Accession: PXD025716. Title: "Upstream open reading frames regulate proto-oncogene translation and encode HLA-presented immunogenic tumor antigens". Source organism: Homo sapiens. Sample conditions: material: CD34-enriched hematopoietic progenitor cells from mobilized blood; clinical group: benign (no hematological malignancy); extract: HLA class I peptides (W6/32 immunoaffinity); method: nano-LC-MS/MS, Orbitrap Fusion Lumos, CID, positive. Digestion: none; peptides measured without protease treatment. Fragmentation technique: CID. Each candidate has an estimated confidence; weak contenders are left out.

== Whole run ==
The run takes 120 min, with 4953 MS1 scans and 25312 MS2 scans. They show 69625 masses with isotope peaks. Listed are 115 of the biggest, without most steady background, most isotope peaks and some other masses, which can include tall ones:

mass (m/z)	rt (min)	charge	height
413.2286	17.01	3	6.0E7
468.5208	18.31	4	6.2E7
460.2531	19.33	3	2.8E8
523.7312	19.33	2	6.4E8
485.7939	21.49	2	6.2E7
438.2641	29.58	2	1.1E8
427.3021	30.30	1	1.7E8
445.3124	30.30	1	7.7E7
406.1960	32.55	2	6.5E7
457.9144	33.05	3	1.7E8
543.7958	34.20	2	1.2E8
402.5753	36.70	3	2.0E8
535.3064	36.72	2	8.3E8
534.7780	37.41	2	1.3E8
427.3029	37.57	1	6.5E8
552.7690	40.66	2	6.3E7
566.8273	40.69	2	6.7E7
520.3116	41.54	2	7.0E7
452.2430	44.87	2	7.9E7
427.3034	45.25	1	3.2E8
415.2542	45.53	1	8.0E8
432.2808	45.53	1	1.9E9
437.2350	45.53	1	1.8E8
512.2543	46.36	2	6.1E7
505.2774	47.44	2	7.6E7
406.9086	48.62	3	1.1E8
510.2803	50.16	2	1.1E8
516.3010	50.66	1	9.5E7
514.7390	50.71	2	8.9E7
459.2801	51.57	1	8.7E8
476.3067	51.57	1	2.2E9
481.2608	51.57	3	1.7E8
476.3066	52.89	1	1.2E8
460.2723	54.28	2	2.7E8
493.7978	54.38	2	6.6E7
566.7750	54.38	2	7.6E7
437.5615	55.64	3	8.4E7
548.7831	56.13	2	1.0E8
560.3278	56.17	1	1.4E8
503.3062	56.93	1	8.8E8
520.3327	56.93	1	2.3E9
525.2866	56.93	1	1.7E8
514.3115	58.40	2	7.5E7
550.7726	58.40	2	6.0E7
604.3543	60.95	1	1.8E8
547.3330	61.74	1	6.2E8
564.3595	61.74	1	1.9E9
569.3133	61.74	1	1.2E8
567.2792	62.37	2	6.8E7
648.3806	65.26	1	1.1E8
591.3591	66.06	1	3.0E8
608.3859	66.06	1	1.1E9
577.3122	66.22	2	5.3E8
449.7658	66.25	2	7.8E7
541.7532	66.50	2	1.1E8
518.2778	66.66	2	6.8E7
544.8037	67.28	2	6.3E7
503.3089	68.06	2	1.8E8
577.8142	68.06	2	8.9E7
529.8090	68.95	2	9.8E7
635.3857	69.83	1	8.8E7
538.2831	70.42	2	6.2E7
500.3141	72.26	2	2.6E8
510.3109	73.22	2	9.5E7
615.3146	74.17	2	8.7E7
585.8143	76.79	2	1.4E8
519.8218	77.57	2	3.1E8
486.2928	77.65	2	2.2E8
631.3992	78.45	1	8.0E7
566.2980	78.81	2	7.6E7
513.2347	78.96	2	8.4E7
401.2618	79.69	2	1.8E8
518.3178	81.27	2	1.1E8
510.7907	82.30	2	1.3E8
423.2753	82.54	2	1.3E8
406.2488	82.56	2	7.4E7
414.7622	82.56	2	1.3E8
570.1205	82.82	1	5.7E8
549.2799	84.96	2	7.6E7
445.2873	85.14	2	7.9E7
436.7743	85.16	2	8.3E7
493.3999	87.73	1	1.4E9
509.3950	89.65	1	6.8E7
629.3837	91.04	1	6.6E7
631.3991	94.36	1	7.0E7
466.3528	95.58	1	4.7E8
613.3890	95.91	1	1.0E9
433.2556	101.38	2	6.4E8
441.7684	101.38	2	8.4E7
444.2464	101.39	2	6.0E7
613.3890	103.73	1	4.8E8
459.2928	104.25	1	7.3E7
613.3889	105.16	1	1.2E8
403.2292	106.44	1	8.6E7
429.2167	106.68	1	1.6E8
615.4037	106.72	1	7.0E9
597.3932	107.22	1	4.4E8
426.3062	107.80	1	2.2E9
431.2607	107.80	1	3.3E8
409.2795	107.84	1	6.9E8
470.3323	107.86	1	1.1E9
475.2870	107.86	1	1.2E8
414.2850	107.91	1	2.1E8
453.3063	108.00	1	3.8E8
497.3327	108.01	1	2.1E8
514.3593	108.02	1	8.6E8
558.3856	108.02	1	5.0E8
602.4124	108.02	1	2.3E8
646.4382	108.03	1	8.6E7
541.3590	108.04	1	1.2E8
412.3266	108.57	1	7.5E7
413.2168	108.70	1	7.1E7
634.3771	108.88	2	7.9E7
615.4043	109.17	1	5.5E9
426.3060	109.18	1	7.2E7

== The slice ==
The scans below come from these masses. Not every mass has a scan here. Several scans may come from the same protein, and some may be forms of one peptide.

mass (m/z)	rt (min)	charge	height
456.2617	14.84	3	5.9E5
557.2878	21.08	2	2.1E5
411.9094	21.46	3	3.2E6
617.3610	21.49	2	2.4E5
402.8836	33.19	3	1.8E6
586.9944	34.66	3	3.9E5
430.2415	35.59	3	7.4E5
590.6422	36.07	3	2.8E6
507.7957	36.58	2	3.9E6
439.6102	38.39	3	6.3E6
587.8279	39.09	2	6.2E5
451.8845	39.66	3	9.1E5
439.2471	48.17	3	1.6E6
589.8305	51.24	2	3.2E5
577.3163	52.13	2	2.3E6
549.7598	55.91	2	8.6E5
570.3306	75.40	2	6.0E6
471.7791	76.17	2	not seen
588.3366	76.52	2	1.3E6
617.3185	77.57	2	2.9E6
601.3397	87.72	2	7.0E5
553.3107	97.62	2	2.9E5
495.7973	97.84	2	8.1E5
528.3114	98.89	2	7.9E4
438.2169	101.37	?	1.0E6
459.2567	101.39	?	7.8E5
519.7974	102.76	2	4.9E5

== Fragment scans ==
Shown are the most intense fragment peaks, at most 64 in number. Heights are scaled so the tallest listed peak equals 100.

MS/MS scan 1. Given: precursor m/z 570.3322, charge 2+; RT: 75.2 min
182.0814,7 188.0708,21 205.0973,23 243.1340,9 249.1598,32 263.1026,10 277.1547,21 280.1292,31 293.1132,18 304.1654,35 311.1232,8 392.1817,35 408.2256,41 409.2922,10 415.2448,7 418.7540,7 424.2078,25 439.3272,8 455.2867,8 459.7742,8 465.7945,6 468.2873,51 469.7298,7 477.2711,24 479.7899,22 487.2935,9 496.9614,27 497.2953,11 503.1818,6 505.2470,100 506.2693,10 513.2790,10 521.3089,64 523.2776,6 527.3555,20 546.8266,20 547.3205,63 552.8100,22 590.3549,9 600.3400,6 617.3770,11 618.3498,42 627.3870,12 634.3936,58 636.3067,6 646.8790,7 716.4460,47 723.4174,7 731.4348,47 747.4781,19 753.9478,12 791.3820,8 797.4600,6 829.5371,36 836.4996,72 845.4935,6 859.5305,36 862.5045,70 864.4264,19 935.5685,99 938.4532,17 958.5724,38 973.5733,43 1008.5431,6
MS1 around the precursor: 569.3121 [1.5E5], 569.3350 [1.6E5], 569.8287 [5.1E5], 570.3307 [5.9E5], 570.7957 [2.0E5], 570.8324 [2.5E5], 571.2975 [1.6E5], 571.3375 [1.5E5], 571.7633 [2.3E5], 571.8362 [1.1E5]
Peak labels:
205.10: y1 +W
304.17: y2 +V
627.39: y5 +PLI
513.28: b4
723.42: b6 +PL
836.50: b7 +I
418.75: b7^2
935.57: b8 +V
468.29: b8^2
459.77: b8-17^2
Best hit: RENLPLIVW (0.98)
Source protein: Dolichol-phosphate mannosyltransferase subunit 1 (DPM1, O60762)
Another precursor seems to contribute: LYDIILKNF/2 at m/z 569.83, with b2 277.15, y2 280.13, b3 392.18, y3 408.23, y4 521.31, b5 618.35, y5 634.39, b6 731.43, y6 747.48, b7 859.53, y7 862.50, b8 973.57

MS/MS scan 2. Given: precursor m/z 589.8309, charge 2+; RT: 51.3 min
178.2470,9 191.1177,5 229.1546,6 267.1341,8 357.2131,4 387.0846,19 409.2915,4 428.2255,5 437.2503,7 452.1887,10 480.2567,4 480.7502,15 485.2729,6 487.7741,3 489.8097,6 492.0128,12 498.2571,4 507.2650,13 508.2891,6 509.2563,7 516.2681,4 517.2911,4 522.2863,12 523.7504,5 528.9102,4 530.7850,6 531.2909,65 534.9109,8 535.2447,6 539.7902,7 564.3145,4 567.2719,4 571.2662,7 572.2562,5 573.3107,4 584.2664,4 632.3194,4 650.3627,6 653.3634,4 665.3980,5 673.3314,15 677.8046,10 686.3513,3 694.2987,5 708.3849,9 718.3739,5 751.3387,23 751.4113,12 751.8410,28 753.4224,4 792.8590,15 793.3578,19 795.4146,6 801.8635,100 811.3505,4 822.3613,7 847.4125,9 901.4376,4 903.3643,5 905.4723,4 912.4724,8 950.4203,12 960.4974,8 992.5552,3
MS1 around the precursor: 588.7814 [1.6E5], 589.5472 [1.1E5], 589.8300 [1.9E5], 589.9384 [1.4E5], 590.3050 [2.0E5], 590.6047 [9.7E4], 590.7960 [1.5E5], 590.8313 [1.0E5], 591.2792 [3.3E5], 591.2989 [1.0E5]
Peak labels:
437.25: y3 +YRV
508.29: y4 +A
650.36: y6 +AA
751.41: y7 +T
992.56: y10 +AGL
905.47: b10
531.29: b11^2 +R
487.77: y10-18^2
653.36: b8-18
522.29: b11-18^2
Best hit: SVAGLTAAAYRV (0.99)
Source protein: NADH dehydrogenase [ubiquinone] 1 alpha subcomplex subunit 11 (NDUFA11, Q86Y39)

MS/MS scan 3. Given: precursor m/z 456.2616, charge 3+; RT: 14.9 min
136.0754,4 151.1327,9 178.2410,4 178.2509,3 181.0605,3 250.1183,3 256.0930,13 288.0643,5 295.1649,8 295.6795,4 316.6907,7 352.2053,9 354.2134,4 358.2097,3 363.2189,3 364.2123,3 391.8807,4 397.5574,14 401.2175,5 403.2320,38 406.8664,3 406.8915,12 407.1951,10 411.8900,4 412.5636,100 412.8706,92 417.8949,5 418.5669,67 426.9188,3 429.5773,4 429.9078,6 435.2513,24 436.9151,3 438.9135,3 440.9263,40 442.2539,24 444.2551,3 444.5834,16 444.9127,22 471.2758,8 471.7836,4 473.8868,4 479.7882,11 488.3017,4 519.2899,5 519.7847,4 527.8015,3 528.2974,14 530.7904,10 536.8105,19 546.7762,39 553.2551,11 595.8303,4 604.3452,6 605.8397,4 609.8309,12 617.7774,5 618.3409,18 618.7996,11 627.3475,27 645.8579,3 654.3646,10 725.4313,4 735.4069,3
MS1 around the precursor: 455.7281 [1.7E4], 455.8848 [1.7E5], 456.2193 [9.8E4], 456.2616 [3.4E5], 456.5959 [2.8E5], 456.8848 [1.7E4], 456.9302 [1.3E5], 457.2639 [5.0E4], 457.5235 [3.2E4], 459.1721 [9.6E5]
Peak labels:
295.16: y2 +YL
735.41: y6
605.84: y9^2 +RYR
316.69: b4^2
479.79: b7^2 +PTK
536.81: b8^2 +N
618.34: b9^2 +Y
519.29: y4-18
471.28: b7-17^2
527.80: b8-18^2
528.30: b8-17^2
609.83: b9-17^2
136.08: imm Y
Best hit: RRYRPTKNYL (0.90)
Source protein: Pre-mRNA-splicing factor SPF27 (BCAS2, O75934)

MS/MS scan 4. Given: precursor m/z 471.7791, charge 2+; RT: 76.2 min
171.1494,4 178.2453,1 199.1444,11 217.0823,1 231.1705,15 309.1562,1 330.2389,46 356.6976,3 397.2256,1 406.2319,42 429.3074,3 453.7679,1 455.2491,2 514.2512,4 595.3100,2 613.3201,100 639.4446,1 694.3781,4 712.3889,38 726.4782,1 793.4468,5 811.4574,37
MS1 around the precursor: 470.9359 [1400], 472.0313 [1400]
Peak labels:
231.17: y2 +VL
330.24: y3 +V
429.31: y4 +V
639.44: y6 +PI
726.48: y7 +S
217.08: b2 +SE
514.25: b5 +SPI
613.32: b6 +V
712.39: b7 +V
811.46: b8 +V
595.31: b6-18
694.38: b7-18
793.45: b8-18
171.15: internal-VV-28
199.14: internal-VV
Best hit: SESPIVVVL (0.99)
Source protein: Signal peptidase complex catalytic subunit SEC11C (SEC11C, Q9BY50) (or a close relative)

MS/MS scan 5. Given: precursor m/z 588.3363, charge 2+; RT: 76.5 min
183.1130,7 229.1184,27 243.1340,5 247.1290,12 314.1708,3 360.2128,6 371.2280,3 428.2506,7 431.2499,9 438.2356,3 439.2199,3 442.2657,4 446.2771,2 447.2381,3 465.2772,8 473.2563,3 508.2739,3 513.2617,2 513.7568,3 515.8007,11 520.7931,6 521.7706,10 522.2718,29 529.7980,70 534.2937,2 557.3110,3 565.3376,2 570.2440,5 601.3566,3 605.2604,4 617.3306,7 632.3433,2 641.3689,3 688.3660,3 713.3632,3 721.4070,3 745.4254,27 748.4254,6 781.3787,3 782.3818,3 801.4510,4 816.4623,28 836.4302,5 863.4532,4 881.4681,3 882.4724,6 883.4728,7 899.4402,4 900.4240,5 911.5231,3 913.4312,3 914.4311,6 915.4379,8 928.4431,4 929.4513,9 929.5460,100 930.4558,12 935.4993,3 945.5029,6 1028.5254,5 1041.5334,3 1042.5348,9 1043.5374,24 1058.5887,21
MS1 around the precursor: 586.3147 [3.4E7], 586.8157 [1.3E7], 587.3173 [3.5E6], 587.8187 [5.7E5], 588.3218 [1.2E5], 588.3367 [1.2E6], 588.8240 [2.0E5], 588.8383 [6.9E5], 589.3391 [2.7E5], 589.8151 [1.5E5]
Peak labels:
247.13: y2 +EV
360.21: y3 +I
431.25: y4 +A
601.36: y6 +GL
748.43: y7 +F
863.45: y8 +D
428.25: b4
632.34: b6 +FG
745.43: b7 +L
816.46: b8 +A
929.55: b9 +I
465.28: b9^2
1058.59: b10 +E
529.80: b10^2
229.12: y2-18
557.31: b5-18
520.79: b10-18^2
243.13: internal-IE
314.17: internal-AIE
Best hit: KLADFGLAIEV (0.99)
Source protein: Calcium/calmodulin-dependent protein kinase type II subunit gamma (CAMK2G, Q13555) (or a close relative)

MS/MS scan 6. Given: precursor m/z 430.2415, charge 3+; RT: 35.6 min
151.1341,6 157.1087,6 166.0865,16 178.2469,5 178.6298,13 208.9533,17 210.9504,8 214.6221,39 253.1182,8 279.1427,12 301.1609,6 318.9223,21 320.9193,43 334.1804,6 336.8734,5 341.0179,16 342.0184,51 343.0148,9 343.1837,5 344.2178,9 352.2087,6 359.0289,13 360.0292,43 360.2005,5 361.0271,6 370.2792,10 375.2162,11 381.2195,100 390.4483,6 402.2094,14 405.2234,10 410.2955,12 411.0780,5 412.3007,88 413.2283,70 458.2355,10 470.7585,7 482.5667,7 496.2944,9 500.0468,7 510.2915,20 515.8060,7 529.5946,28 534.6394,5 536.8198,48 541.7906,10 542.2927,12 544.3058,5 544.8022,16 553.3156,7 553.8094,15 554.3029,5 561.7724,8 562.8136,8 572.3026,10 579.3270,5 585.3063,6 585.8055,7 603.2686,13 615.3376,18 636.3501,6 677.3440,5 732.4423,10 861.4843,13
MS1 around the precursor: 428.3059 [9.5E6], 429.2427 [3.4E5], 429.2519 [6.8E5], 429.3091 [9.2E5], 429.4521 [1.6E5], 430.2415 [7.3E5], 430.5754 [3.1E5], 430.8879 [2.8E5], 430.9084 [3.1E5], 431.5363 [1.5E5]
Peak labels:
166.09: y1 +F
253.12: y2 +S
732.44: y6
861.48: y7 +E
157.11: b2^2 +RR
214.62: b3^2 +D
279.14: b4^2 +E
405.22: b6-17^2
510.29: b8-17^2
553.32: b9-18^2
553.81: b9-17^2
Best hit: RRDEIRPLSF (0.99)
Source protein: Protein phosphatase 1M (PPM1M, Q96MI6)

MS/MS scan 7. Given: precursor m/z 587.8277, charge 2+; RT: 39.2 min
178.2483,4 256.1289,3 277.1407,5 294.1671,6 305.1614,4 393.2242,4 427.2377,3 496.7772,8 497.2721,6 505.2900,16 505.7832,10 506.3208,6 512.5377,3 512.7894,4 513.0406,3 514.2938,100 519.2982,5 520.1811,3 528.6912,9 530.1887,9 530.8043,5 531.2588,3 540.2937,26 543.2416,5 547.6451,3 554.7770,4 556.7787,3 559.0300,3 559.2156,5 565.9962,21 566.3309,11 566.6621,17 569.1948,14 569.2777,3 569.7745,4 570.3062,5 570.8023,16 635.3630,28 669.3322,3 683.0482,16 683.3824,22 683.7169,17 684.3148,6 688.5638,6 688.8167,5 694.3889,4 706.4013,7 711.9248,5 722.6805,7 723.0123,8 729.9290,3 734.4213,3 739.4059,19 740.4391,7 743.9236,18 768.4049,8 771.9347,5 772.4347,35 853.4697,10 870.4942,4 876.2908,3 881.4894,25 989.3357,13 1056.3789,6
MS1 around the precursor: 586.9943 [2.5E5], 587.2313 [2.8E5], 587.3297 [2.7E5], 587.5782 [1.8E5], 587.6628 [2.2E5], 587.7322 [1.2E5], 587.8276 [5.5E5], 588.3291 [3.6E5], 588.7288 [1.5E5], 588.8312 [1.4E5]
Peak labels:
540.29: y4
669.33: y5 +E
768.40: y6 +V
881.49: y7 +I
519.30: y8^2 +R
294.17: b2 +HR
506.32: b4 +IV
635.36: b5 +E
706.40: b6 +A
853.47: b7 +F
427.24: b7^2
505.29: b8^2 +R
305.16: y2-17
277.14: b2-17
496.78: b8-17^2
Best hit: HRIVEAFRF (0.99)
Source protein: Glutathione hydrolase 1 proenzyme (GGT1, P19440) (or a close relative)

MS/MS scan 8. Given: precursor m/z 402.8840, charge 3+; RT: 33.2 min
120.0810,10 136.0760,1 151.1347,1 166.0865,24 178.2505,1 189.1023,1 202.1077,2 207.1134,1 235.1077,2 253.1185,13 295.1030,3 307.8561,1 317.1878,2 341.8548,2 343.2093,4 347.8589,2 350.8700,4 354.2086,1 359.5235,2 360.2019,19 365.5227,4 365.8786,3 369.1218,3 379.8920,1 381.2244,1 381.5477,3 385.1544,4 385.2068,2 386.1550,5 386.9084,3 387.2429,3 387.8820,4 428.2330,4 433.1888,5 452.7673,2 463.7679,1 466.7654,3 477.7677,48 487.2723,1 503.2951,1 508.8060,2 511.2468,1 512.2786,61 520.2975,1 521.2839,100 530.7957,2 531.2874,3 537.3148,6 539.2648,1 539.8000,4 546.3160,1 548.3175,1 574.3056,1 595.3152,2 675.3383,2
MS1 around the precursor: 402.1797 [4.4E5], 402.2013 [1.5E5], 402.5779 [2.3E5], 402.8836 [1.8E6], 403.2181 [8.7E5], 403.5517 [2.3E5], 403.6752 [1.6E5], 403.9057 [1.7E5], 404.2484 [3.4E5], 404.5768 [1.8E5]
Peak labels:
166.09: y1 +F
253.12: y2 +S
428.23: b6^2
477.77: b7^2 +V
521.28: b8^2 +S
235.11: y2-18
512.28: b8-18^2
120.08: imm F
136.08: imm Y
Best hit: RRHELYVSF (0.90)
Source protein: Bone morphogenetic protein 8A (BMP8A, Q7Z5Y6) (or a close relative)

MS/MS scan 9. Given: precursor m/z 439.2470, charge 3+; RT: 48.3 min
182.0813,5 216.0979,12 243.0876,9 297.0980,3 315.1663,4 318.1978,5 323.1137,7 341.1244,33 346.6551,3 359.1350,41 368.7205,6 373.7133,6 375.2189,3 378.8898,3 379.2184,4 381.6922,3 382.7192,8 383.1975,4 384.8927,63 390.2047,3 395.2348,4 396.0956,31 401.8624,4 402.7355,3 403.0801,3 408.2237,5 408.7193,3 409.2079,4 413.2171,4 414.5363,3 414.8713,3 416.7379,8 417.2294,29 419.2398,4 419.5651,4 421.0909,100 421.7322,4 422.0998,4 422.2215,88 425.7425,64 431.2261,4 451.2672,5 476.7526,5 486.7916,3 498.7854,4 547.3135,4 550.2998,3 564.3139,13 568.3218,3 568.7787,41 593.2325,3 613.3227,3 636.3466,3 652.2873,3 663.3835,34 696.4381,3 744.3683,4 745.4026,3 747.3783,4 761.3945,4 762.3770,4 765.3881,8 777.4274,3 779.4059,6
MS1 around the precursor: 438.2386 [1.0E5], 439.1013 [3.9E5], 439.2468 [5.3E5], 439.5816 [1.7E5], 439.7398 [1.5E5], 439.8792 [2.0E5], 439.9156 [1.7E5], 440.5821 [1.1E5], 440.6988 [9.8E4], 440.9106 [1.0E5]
Peak labels:
182.08: y1 +Y
451.27: y3 +LR
498.79: y7^2
384.89: y8^3 +R
368.72: b5^2
568.32: y8-17^2
Best hit: YRLRFELRY (0.90)
Source protein: Interleukin-6 receptor subunit alpha (IL6R, P08887)

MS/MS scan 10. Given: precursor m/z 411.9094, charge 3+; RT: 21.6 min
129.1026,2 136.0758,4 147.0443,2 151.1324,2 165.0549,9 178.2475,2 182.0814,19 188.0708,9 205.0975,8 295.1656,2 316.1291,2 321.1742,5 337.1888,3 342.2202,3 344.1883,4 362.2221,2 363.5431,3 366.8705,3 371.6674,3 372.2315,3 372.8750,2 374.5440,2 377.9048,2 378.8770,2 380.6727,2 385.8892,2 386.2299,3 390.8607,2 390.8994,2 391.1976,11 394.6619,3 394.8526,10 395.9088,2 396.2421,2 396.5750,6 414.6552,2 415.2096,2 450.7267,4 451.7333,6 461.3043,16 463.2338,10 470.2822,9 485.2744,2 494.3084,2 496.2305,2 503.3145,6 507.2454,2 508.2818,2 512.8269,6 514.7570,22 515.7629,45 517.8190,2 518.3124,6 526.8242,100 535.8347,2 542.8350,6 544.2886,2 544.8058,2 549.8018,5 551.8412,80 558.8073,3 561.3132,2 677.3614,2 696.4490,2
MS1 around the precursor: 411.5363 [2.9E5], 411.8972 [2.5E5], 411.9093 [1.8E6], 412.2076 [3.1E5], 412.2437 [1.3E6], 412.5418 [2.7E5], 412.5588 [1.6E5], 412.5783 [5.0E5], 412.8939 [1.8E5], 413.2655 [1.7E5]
Peak labels:
182.08: y1 +Y
295.17: y2 +I
503.31: y8^2
551.84: y9^2 +P
470.28: b8^2
526.82: b9^2 +I
517.82: b9-18^2
518.31: b9-17^2
136.08: imm Y
Best hit: MPKKNRIAIY (0.90)
Source protein: Small ribosomal subunit protein eS10 (RPS10, P46783)

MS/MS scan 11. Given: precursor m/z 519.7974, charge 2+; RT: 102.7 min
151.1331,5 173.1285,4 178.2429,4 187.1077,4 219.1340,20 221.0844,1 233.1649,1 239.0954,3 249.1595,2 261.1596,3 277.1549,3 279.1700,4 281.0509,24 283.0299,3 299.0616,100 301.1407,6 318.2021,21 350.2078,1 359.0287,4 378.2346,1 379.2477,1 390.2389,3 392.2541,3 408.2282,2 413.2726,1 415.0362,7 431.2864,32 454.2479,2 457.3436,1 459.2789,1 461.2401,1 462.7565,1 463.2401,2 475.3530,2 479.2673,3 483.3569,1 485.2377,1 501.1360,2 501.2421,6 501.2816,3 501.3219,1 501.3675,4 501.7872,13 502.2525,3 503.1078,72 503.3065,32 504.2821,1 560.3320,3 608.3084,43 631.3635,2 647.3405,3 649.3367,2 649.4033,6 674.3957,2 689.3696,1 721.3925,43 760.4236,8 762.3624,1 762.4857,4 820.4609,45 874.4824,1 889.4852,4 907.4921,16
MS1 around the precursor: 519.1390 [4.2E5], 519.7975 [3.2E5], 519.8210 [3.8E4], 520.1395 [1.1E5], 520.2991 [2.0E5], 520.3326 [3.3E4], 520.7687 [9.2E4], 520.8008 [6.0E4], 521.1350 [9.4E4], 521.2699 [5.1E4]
Peak labels:
219.13: y2 +SI
318.20: y3 +V
431.29: y4 +I
560.33: y5 +E
631.36: y6 +A
261.16: b2 +FL
408.23: b3 +F
479.27: b4 +A
608.31: b5 +E
721.39: b6 +I
820.46: b7 +V
907.49: b8 +S
413.27: y4-18
760.42: y7-18
889.49: b8-18
233.16: a2
187.11: internal-VS
461.24: internal-LFAE
Best hit: FLFAEIVSI (0.99)
Source protein: T-cell surface glycoprotein CD3 gamma chain (CD3G, P09693)

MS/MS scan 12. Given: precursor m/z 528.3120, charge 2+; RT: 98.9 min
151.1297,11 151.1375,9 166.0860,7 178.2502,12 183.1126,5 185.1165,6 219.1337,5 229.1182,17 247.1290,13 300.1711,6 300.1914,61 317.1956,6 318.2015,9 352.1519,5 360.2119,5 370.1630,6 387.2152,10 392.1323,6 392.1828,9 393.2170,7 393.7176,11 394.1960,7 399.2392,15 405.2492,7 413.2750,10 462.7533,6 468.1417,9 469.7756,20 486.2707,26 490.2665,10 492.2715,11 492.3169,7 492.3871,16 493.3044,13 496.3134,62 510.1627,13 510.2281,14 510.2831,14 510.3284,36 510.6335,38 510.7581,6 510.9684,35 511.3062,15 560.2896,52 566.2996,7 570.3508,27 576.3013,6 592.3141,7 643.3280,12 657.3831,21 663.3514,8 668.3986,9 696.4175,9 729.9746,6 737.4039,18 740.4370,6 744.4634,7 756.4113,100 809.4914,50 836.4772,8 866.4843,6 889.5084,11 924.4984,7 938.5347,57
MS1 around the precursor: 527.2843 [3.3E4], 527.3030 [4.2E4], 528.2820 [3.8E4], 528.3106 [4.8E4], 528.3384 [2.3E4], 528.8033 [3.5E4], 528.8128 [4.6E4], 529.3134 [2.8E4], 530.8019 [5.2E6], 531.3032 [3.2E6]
Peak labels:
247.13: y2 +EV
360.21: y3 +L
570.35: y5 +PL
657.38: y6 +S
300.17: b2 +WL
399.24: b3 +V
486.27: b4 +S
809.49: b7 +PLL
938.53: b8 +E
229.12: y2-18
300.19: internal-LVS
Best hit: WLVSPLLEV (0.99)
Source protein: FERM domain-containing protein 8 (FRMD8, Q9BZ67) (or a close relative)

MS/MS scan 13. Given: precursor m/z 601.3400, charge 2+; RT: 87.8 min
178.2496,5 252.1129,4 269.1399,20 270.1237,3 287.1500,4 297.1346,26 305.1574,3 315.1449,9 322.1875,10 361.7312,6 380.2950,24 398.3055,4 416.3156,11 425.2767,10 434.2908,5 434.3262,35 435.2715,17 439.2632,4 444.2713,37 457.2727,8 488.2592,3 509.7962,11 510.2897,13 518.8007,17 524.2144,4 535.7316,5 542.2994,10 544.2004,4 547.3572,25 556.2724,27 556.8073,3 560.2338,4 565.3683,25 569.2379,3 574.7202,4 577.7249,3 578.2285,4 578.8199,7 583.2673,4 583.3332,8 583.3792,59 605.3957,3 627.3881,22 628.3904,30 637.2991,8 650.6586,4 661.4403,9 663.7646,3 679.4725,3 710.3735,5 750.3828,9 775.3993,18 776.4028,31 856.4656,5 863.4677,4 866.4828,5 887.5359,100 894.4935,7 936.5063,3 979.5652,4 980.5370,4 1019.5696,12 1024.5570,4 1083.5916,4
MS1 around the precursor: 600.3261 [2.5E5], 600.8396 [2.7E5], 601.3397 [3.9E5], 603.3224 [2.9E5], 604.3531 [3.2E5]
Peak labels:
322.19: y2 +RF
435.27: y3 +L
661.44: y5 +LL
887.54: y7 +PE
444.27: y7^2
315.14: b2 +QW
518.80: b8^2
305.16: y2-17
297.13: b2-18
524.21: b4-17
637.30: b5-17
750.38: b6-17
863.47: b7-17
1019.57: b8-17
509.80: b8-18^2
510.29: b8-17^2
287.15: a2
Best hit: QWPELLLRF (0.99)
Source protein: FERM domain-containing protein 8 (FRMD8, Q9BZ67) (or a close relative)

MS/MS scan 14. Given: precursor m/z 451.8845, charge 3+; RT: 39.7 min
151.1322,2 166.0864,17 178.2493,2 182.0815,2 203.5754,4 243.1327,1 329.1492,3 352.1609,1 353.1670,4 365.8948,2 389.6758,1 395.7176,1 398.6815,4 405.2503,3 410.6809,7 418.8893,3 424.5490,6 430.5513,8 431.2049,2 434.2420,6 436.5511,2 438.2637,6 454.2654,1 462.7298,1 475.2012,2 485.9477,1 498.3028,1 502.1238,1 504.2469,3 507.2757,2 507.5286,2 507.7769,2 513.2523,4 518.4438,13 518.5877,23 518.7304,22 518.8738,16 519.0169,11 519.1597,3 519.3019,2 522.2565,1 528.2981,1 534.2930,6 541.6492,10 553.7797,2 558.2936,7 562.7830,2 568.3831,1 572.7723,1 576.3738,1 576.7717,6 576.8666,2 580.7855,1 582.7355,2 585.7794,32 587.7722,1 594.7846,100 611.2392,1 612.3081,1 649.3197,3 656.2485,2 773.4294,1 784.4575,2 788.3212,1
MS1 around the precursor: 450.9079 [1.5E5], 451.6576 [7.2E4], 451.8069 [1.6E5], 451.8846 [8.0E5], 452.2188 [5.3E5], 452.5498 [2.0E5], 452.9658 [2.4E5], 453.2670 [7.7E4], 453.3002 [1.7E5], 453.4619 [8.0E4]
Peak labels:
166.09: y1 +F
329.15: y2 +Y
558.29: y4 +KT
353.17: y5^2 +M[Oxidation]
410.68: y6^2 +D
475.20: y7^2 +E
405.25: b3 +KYL
534.29: b4 +E
649.32: b5 +D
398.68: b6^2 +M[Oxidation]
462.73: b7^2 +K
513.25: b8^2 +T
594.78: b9^2 +Y
389.68: b6-18^2
504.25: b8-18^2
585.78: b9-18^2
430.55: p-64^3
243.13: internal-LE
Best hit: KYLEDM[Oxidation]KTYF (0.99)
Source protein: Serpin B10 (SERPINB10, P48595)

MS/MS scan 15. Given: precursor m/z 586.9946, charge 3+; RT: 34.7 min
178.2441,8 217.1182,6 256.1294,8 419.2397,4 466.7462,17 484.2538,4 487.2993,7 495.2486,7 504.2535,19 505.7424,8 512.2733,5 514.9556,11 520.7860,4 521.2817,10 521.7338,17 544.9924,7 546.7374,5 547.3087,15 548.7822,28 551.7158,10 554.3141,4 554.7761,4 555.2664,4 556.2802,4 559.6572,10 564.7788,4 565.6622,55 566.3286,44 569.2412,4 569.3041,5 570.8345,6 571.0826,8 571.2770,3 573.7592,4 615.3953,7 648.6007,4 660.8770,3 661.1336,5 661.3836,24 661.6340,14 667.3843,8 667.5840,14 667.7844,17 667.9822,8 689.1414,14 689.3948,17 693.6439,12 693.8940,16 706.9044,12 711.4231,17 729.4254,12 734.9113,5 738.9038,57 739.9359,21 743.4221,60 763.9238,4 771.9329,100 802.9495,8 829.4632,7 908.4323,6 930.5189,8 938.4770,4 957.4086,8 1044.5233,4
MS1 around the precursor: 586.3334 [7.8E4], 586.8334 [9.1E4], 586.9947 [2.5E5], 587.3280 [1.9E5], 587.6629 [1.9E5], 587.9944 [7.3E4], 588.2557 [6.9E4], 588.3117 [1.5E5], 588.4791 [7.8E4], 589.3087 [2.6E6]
Peak labels: no ion series assigned
Best hit: none found

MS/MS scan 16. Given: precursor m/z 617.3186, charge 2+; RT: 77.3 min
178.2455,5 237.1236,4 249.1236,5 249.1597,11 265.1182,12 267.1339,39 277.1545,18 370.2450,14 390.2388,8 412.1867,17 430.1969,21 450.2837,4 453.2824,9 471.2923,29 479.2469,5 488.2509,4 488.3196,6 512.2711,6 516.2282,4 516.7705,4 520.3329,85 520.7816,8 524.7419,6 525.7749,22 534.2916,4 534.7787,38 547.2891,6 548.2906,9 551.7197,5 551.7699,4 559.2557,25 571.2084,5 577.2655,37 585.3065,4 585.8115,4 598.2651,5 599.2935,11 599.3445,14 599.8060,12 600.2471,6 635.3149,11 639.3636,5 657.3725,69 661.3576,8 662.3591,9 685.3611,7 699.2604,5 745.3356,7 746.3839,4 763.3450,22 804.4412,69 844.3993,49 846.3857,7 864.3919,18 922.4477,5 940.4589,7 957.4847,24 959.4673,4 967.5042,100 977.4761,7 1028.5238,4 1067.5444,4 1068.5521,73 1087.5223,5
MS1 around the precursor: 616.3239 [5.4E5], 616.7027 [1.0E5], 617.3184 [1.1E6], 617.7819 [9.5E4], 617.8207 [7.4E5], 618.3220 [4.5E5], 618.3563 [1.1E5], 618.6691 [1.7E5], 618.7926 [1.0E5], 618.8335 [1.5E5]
Peak labels:
267.13: y2 +TF
430.20: y3 +Y
577.27: y4 +F
763.35: y5 +W
864.39: y6 +T
977.48: y7 +L
370.25: b3 +KQL
471.29: b4 +T
657.37: b5 +W
804.44: b6 +F
967.50: b7 +Y
1068.55: b8 +T
534.78: b8^2
249.12: y2-18
412.19: y3-18
559.26: y4-18
745.34: y5-18
846.39: y6-18
959.47: y7-18
1087.52: y8-18
453.28: b4-18
639.36: b5-18
525.77: b8-18^2
237.12: internal-YT-28
265.12: internal-YT
548.29: internal-LTWF
598.27: internal-TWFY
Best hit: KQLTWFYTF (0.99)
Source protein: CD48 antigen (CD48, P09326)

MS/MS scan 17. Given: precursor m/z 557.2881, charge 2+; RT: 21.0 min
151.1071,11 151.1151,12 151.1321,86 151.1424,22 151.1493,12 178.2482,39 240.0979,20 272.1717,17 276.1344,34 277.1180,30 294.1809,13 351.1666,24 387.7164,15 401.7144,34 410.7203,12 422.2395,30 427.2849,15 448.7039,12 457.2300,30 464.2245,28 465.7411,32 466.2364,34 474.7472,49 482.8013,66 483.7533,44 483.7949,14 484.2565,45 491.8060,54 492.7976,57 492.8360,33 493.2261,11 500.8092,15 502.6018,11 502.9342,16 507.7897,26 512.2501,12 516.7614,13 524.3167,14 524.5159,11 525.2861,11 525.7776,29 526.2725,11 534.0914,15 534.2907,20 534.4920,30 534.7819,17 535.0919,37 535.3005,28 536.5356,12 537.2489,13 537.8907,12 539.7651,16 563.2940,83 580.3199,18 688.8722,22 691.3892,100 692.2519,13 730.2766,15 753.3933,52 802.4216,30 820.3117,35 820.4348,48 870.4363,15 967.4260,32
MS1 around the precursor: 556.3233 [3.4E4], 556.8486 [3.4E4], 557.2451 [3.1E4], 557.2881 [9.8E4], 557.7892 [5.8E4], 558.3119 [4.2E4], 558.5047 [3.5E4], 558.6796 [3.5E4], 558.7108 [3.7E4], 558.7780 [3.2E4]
Peak labels:
870.44: y7
464.22: b4
563.29: b5 +V
691.39: b6 +K
820.43: b7 +E
410.72: b7^2
474.75: b8^2 +Q
276.13: y2-18
277.12: y2-17
802.42: b7-18
401.71: b7-18^2
465.74: b8-18^2
466.24: b8-17^2
535.30: a5
Best hit: SRGYVKEQF (0.99)
Source protein: Small ribosomal subunit protein eS10 (RPS10, P46783)

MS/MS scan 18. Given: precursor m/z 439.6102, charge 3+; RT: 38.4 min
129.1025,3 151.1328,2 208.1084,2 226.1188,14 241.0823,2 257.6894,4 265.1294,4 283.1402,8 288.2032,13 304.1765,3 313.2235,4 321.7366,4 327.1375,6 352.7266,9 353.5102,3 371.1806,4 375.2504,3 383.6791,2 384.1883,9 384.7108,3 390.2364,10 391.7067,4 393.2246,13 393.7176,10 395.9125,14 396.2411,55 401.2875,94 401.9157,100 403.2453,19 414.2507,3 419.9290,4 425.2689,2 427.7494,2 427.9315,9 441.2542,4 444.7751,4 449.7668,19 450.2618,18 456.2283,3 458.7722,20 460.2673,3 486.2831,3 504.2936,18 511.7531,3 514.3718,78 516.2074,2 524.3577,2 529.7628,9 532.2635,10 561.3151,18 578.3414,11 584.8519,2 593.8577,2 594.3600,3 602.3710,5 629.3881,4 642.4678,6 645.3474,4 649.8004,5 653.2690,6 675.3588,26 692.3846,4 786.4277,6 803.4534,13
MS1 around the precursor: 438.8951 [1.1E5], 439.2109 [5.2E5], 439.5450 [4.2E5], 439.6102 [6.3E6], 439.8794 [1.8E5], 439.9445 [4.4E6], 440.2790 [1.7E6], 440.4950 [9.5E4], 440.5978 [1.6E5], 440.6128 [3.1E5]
Peak labels:
288.20: y2 +RI
401.29: y3 +L
514.37: y4 +I
257.69: y4^2
642.47: y5 +K
321.74: y5^2
304.18: b2 +RF
403.25: b3 +V
504.29: b4 +T
561.32: b5 +G
675.36: b6 +N
803.45: b7 +K
458.77: b8^2 +I
313.22: y5-17^2
486.28: b4-18
786.43: b7-17
393.22: b7-18^2
393.72: b7-17^2
449.77: b8-18^2
450.26: b8-17^2
584.85: b10-17^2
375.25: a3
Best hit: RFVTGNKILRI (0.99)
Source protein: Small ribosomal subunit protein uS15 (RPS13, P62277)

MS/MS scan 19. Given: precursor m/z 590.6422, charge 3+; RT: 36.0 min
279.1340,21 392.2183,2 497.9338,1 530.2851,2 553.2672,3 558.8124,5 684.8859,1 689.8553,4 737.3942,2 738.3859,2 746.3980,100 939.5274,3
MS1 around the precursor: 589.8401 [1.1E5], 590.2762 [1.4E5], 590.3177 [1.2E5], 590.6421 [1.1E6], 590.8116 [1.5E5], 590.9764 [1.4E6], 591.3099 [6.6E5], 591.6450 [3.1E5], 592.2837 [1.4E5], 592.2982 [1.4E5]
Peak labels:
279.13: y2 +PY
392.22: y3 +L
553.27: b5
689.86: b14^2
746.40: b15^2 +L
737.39: b15-18^2
Best hit: GRMHAPGKGLSQSALPY (0.60); alternatively something unlisted (0.40)
Source protein: Small ribosomal subunit protein uS15 (RPS13, P62277), if the peptide is right

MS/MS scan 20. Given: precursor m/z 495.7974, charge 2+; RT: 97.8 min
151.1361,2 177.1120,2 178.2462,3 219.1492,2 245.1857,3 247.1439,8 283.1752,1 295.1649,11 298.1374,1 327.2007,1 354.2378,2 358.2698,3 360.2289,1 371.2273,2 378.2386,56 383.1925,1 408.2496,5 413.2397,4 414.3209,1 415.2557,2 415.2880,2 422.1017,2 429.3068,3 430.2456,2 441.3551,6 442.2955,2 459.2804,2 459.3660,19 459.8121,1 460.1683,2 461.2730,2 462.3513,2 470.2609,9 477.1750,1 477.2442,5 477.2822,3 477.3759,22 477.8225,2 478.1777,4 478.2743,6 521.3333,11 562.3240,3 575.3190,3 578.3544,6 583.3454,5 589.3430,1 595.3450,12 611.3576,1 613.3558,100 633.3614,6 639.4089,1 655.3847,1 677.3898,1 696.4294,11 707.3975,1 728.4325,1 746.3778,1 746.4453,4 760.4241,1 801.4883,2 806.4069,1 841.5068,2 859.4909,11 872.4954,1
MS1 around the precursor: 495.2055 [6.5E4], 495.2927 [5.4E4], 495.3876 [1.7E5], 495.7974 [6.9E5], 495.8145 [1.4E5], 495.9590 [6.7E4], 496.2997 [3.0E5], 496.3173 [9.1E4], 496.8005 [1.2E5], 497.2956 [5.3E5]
Peak labels:
378.24: y3 +FVL
578.35: y5 +SI
413.24: b4
613.36: b6 +SI
760.42: b7 +F
859.49: b8 +V
360.23: y3-18
595.35: b6-18
219.15: internal-FV-28
247.14: internal-FV
Best hit: AEIVSIFVL (0.85); alternatively something unlisted (0.15)
Source protein: T-cell surface glycoprotein CD3 gamma chain (CD3G, P09693)
Another precursor seems to contribute: GLLGEIIYI/2 at m/z 495.80, with y2 295.16, y3 408.25, b5 470.26, y4 521.33, b6 583.35, b7 696.43, y6 707.40

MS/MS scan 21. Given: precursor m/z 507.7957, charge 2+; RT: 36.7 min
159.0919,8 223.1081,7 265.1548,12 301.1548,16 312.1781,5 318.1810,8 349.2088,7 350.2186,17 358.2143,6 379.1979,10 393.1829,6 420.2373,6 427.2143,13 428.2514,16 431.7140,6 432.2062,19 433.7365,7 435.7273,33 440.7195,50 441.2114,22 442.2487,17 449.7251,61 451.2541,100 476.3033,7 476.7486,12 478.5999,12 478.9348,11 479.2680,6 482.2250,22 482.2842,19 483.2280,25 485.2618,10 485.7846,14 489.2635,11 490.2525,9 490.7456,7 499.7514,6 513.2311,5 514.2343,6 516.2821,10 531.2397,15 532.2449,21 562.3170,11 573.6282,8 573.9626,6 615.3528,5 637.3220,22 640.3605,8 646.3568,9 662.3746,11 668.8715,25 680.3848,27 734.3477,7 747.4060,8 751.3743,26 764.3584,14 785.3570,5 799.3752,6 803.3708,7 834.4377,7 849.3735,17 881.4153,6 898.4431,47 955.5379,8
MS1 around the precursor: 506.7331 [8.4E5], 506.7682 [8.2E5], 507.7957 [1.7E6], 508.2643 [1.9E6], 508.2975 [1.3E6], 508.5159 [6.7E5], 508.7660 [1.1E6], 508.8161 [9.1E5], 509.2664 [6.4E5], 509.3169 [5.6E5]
Peak labels:
318.18: y2 +WL
516.28: y4 +PT
615.35: y5 +V
349.21: b6^2
442.25: b7^2 +W
482.28: b4-17
680.38: b6-17
433.74: b7-17^2
159.09: imm W
Best hit: RRSVPTWL (0.90)
Source protein: Small ribosomal subunit protein uS15 (RPS13, P62277)

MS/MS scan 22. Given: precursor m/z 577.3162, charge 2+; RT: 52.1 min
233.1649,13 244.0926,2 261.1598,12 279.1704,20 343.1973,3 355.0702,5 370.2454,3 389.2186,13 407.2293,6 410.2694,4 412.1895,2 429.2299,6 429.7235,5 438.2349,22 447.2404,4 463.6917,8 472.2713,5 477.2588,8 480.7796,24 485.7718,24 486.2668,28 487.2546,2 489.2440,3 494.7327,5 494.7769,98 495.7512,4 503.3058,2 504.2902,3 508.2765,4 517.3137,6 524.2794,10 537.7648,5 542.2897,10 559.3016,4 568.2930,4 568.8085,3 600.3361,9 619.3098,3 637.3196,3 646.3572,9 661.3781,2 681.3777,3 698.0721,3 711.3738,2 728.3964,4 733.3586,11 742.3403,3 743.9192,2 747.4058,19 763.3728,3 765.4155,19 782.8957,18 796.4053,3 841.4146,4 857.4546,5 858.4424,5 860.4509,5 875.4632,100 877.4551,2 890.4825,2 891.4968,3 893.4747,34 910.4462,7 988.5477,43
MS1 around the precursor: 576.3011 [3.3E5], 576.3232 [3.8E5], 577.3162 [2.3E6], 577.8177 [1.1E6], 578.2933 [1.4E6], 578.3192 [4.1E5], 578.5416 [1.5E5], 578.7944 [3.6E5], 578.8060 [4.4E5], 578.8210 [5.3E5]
Peak labels:
279.17: y2 +IF
407.23: y3 +Q
508.28: y4 +T
637.32: y5 +E
765.42: y6 +K
893.47: y7 +Q
447.24: y7^2
261.16: b2 +FL
389.22: b3 +Q
517.31: b4 +K
646.36: b5 +E
747.41: b6 +T
875.46: b7 +Q
438.23: b7^2
988.55: b8 +I
494.78: b8^2
619.31: y5-18
857.45: b7-18
858.44: b7-17
429.23: b7-18^2
429.72: b7-17^2
485.77: b8-18^2
486.27: b8-17^2
233.16: a2
568.81: p-17^2
343.20: internal-TQI
370.25: internal-LQK
487.25: internal-QKET
Best hit: FLQKETQIF (0.99)
Source protein: RNA-binding protein 26 (RBM26, Q5T8P6)

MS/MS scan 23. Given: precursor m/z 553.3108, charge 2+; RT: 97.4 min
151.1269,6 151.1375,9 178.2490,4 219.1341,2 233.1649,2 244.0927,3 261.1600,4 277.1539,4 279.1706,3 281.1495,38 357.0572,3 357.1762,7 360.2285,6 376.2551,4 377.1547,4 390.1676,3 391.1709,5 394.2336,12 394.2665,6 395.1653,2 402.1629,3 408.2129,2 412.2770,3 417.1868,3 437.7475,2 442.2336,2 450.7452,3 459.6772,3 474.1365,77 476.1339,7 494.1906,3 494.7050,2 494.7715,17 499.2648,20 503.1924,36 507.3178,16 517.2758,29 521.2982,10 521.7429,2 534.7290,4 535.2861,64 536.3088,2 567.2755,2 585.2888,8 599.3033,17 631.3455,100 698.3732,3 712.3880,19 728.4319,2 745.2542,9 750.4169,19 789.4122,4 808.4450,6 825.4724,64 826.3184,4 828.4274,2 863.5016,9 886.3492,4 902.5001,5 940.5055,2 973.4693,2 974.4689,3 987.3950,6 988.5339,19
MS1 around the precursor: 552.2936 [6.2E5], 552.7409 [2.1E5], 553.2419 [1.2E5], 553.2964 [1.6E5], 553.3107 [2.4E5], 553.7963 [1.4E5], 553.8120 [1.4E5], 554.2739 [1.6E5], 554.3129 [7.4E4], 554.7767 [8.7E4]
Peak labels:
281.15: y2 +YV
394.23: y3 +I
507.32: y4 +L
357.18: b3 +NLE
599.30: b5 +EI
712.39: b6 +L
825.47: b7 +I
988.53: b8 +Y
808.45: b7-17
Best hit: NLEEILIYV (0.98)
Source protein: Schlafen family member 5 (SLFN5, Q08AF3)

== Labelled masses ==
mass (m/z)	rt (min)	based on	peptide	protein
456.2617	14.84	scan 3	RRYRPTKNYL	BCAS2
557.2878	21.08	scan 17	SRGYVKEQF	RPS10
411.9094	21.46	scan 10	MPKKNRIAIY	RPS10
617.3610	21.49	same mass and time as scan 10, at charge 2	MPKKNRIAIY	RPS10
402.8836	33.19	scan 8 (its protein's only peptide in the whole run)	RRHELYVSF	BMP8A (or a close relative) (rests on one peptide)
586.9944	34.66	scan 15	unassigned	-
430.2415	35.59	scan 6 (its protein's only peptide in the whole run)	RRDEIRPLSF	PPM1M (rests on one peptide)
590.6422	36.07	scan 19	GRMHAPGKGLSQSALPY (uncertain)	RPS13, if the peptide is right
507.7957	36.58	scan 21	RRSVPTWL	RPS13
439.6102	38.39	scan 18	RFVTGNKILRI	RPS13
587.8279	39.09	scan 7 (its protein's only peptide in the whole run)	HRIVEAFRF	GGT1 (or a close relative) (rests on one peptide)
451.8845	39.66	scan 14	KYLEDM[Oxidation]KTYF	SERPINB10
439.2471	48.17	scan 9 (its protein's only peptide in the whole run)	YRLRFELRY	IL6R (rests on one peptide)
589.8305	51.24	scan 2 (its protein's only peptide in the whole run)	SVAGLTAAAYRV	NDUFA11 (rests on one peptide)
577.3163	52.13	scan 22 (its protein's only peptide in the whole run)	FLQKETQIF	RBM26 (rests on one peptide)
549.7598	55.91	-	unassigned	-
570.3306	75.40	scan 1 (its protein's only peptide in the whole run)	RENLPLIVW	DPM1 (rests on one peptide)
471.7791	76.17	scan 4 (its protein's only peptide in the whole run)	SESPIVVVL	SEC11C (or a close relative) (rests on one peptide)
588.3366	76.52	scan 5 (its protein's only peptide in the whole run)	KLADFGLAIEV	CAMK2G (or a close relative) (rests on one peptide)
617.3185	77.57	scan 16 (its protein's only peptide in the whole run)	KQLTWFYTF	CD48 (rests on one peptide)
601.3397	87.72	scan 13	QWPELLLRF	FRMD8 (or a close relative)
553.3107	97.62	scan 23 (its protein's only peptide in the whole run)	NLEEILIYV	SLFN5 (rests on one peptide)
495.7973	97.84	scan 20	AEIVSIFVL	CD3G
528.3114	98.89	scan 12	WLVSPLLEV	FRMD8 (or a close relative)
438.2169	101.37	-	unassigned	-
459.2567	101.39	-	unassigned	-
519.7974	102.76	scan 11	FLFAEIVSI	CD3G

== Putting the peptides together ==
- Scans 10 and 17: 2 peptides of Small ribosomal subunit protein eS10 (RPS10, P46783). These scans cover residues 3-12 and 54-62 of its 165 residues.
- Scans 11 and 20: 2 peptides of T-cell surface glycoprotein CD3 gamma chain (CD3G, P09693). These scans cover residues 118-129 of its 182 residues.
- Scans 12 and 13: 2 peptides of FERM domain-containing protein 8 (FRMD8, Q9BZ67). These scans cover residues 78-86 and 100-108 of its 464 residues. Each could also come from a close relative.
- Scans 18 and 21: 2 peptides of Small ribosomal subunit protein uS15 (RPS13, P62277). These scans cover residues 19-26 and 64-74 of its 151 residues. Scan 19 may belong here too.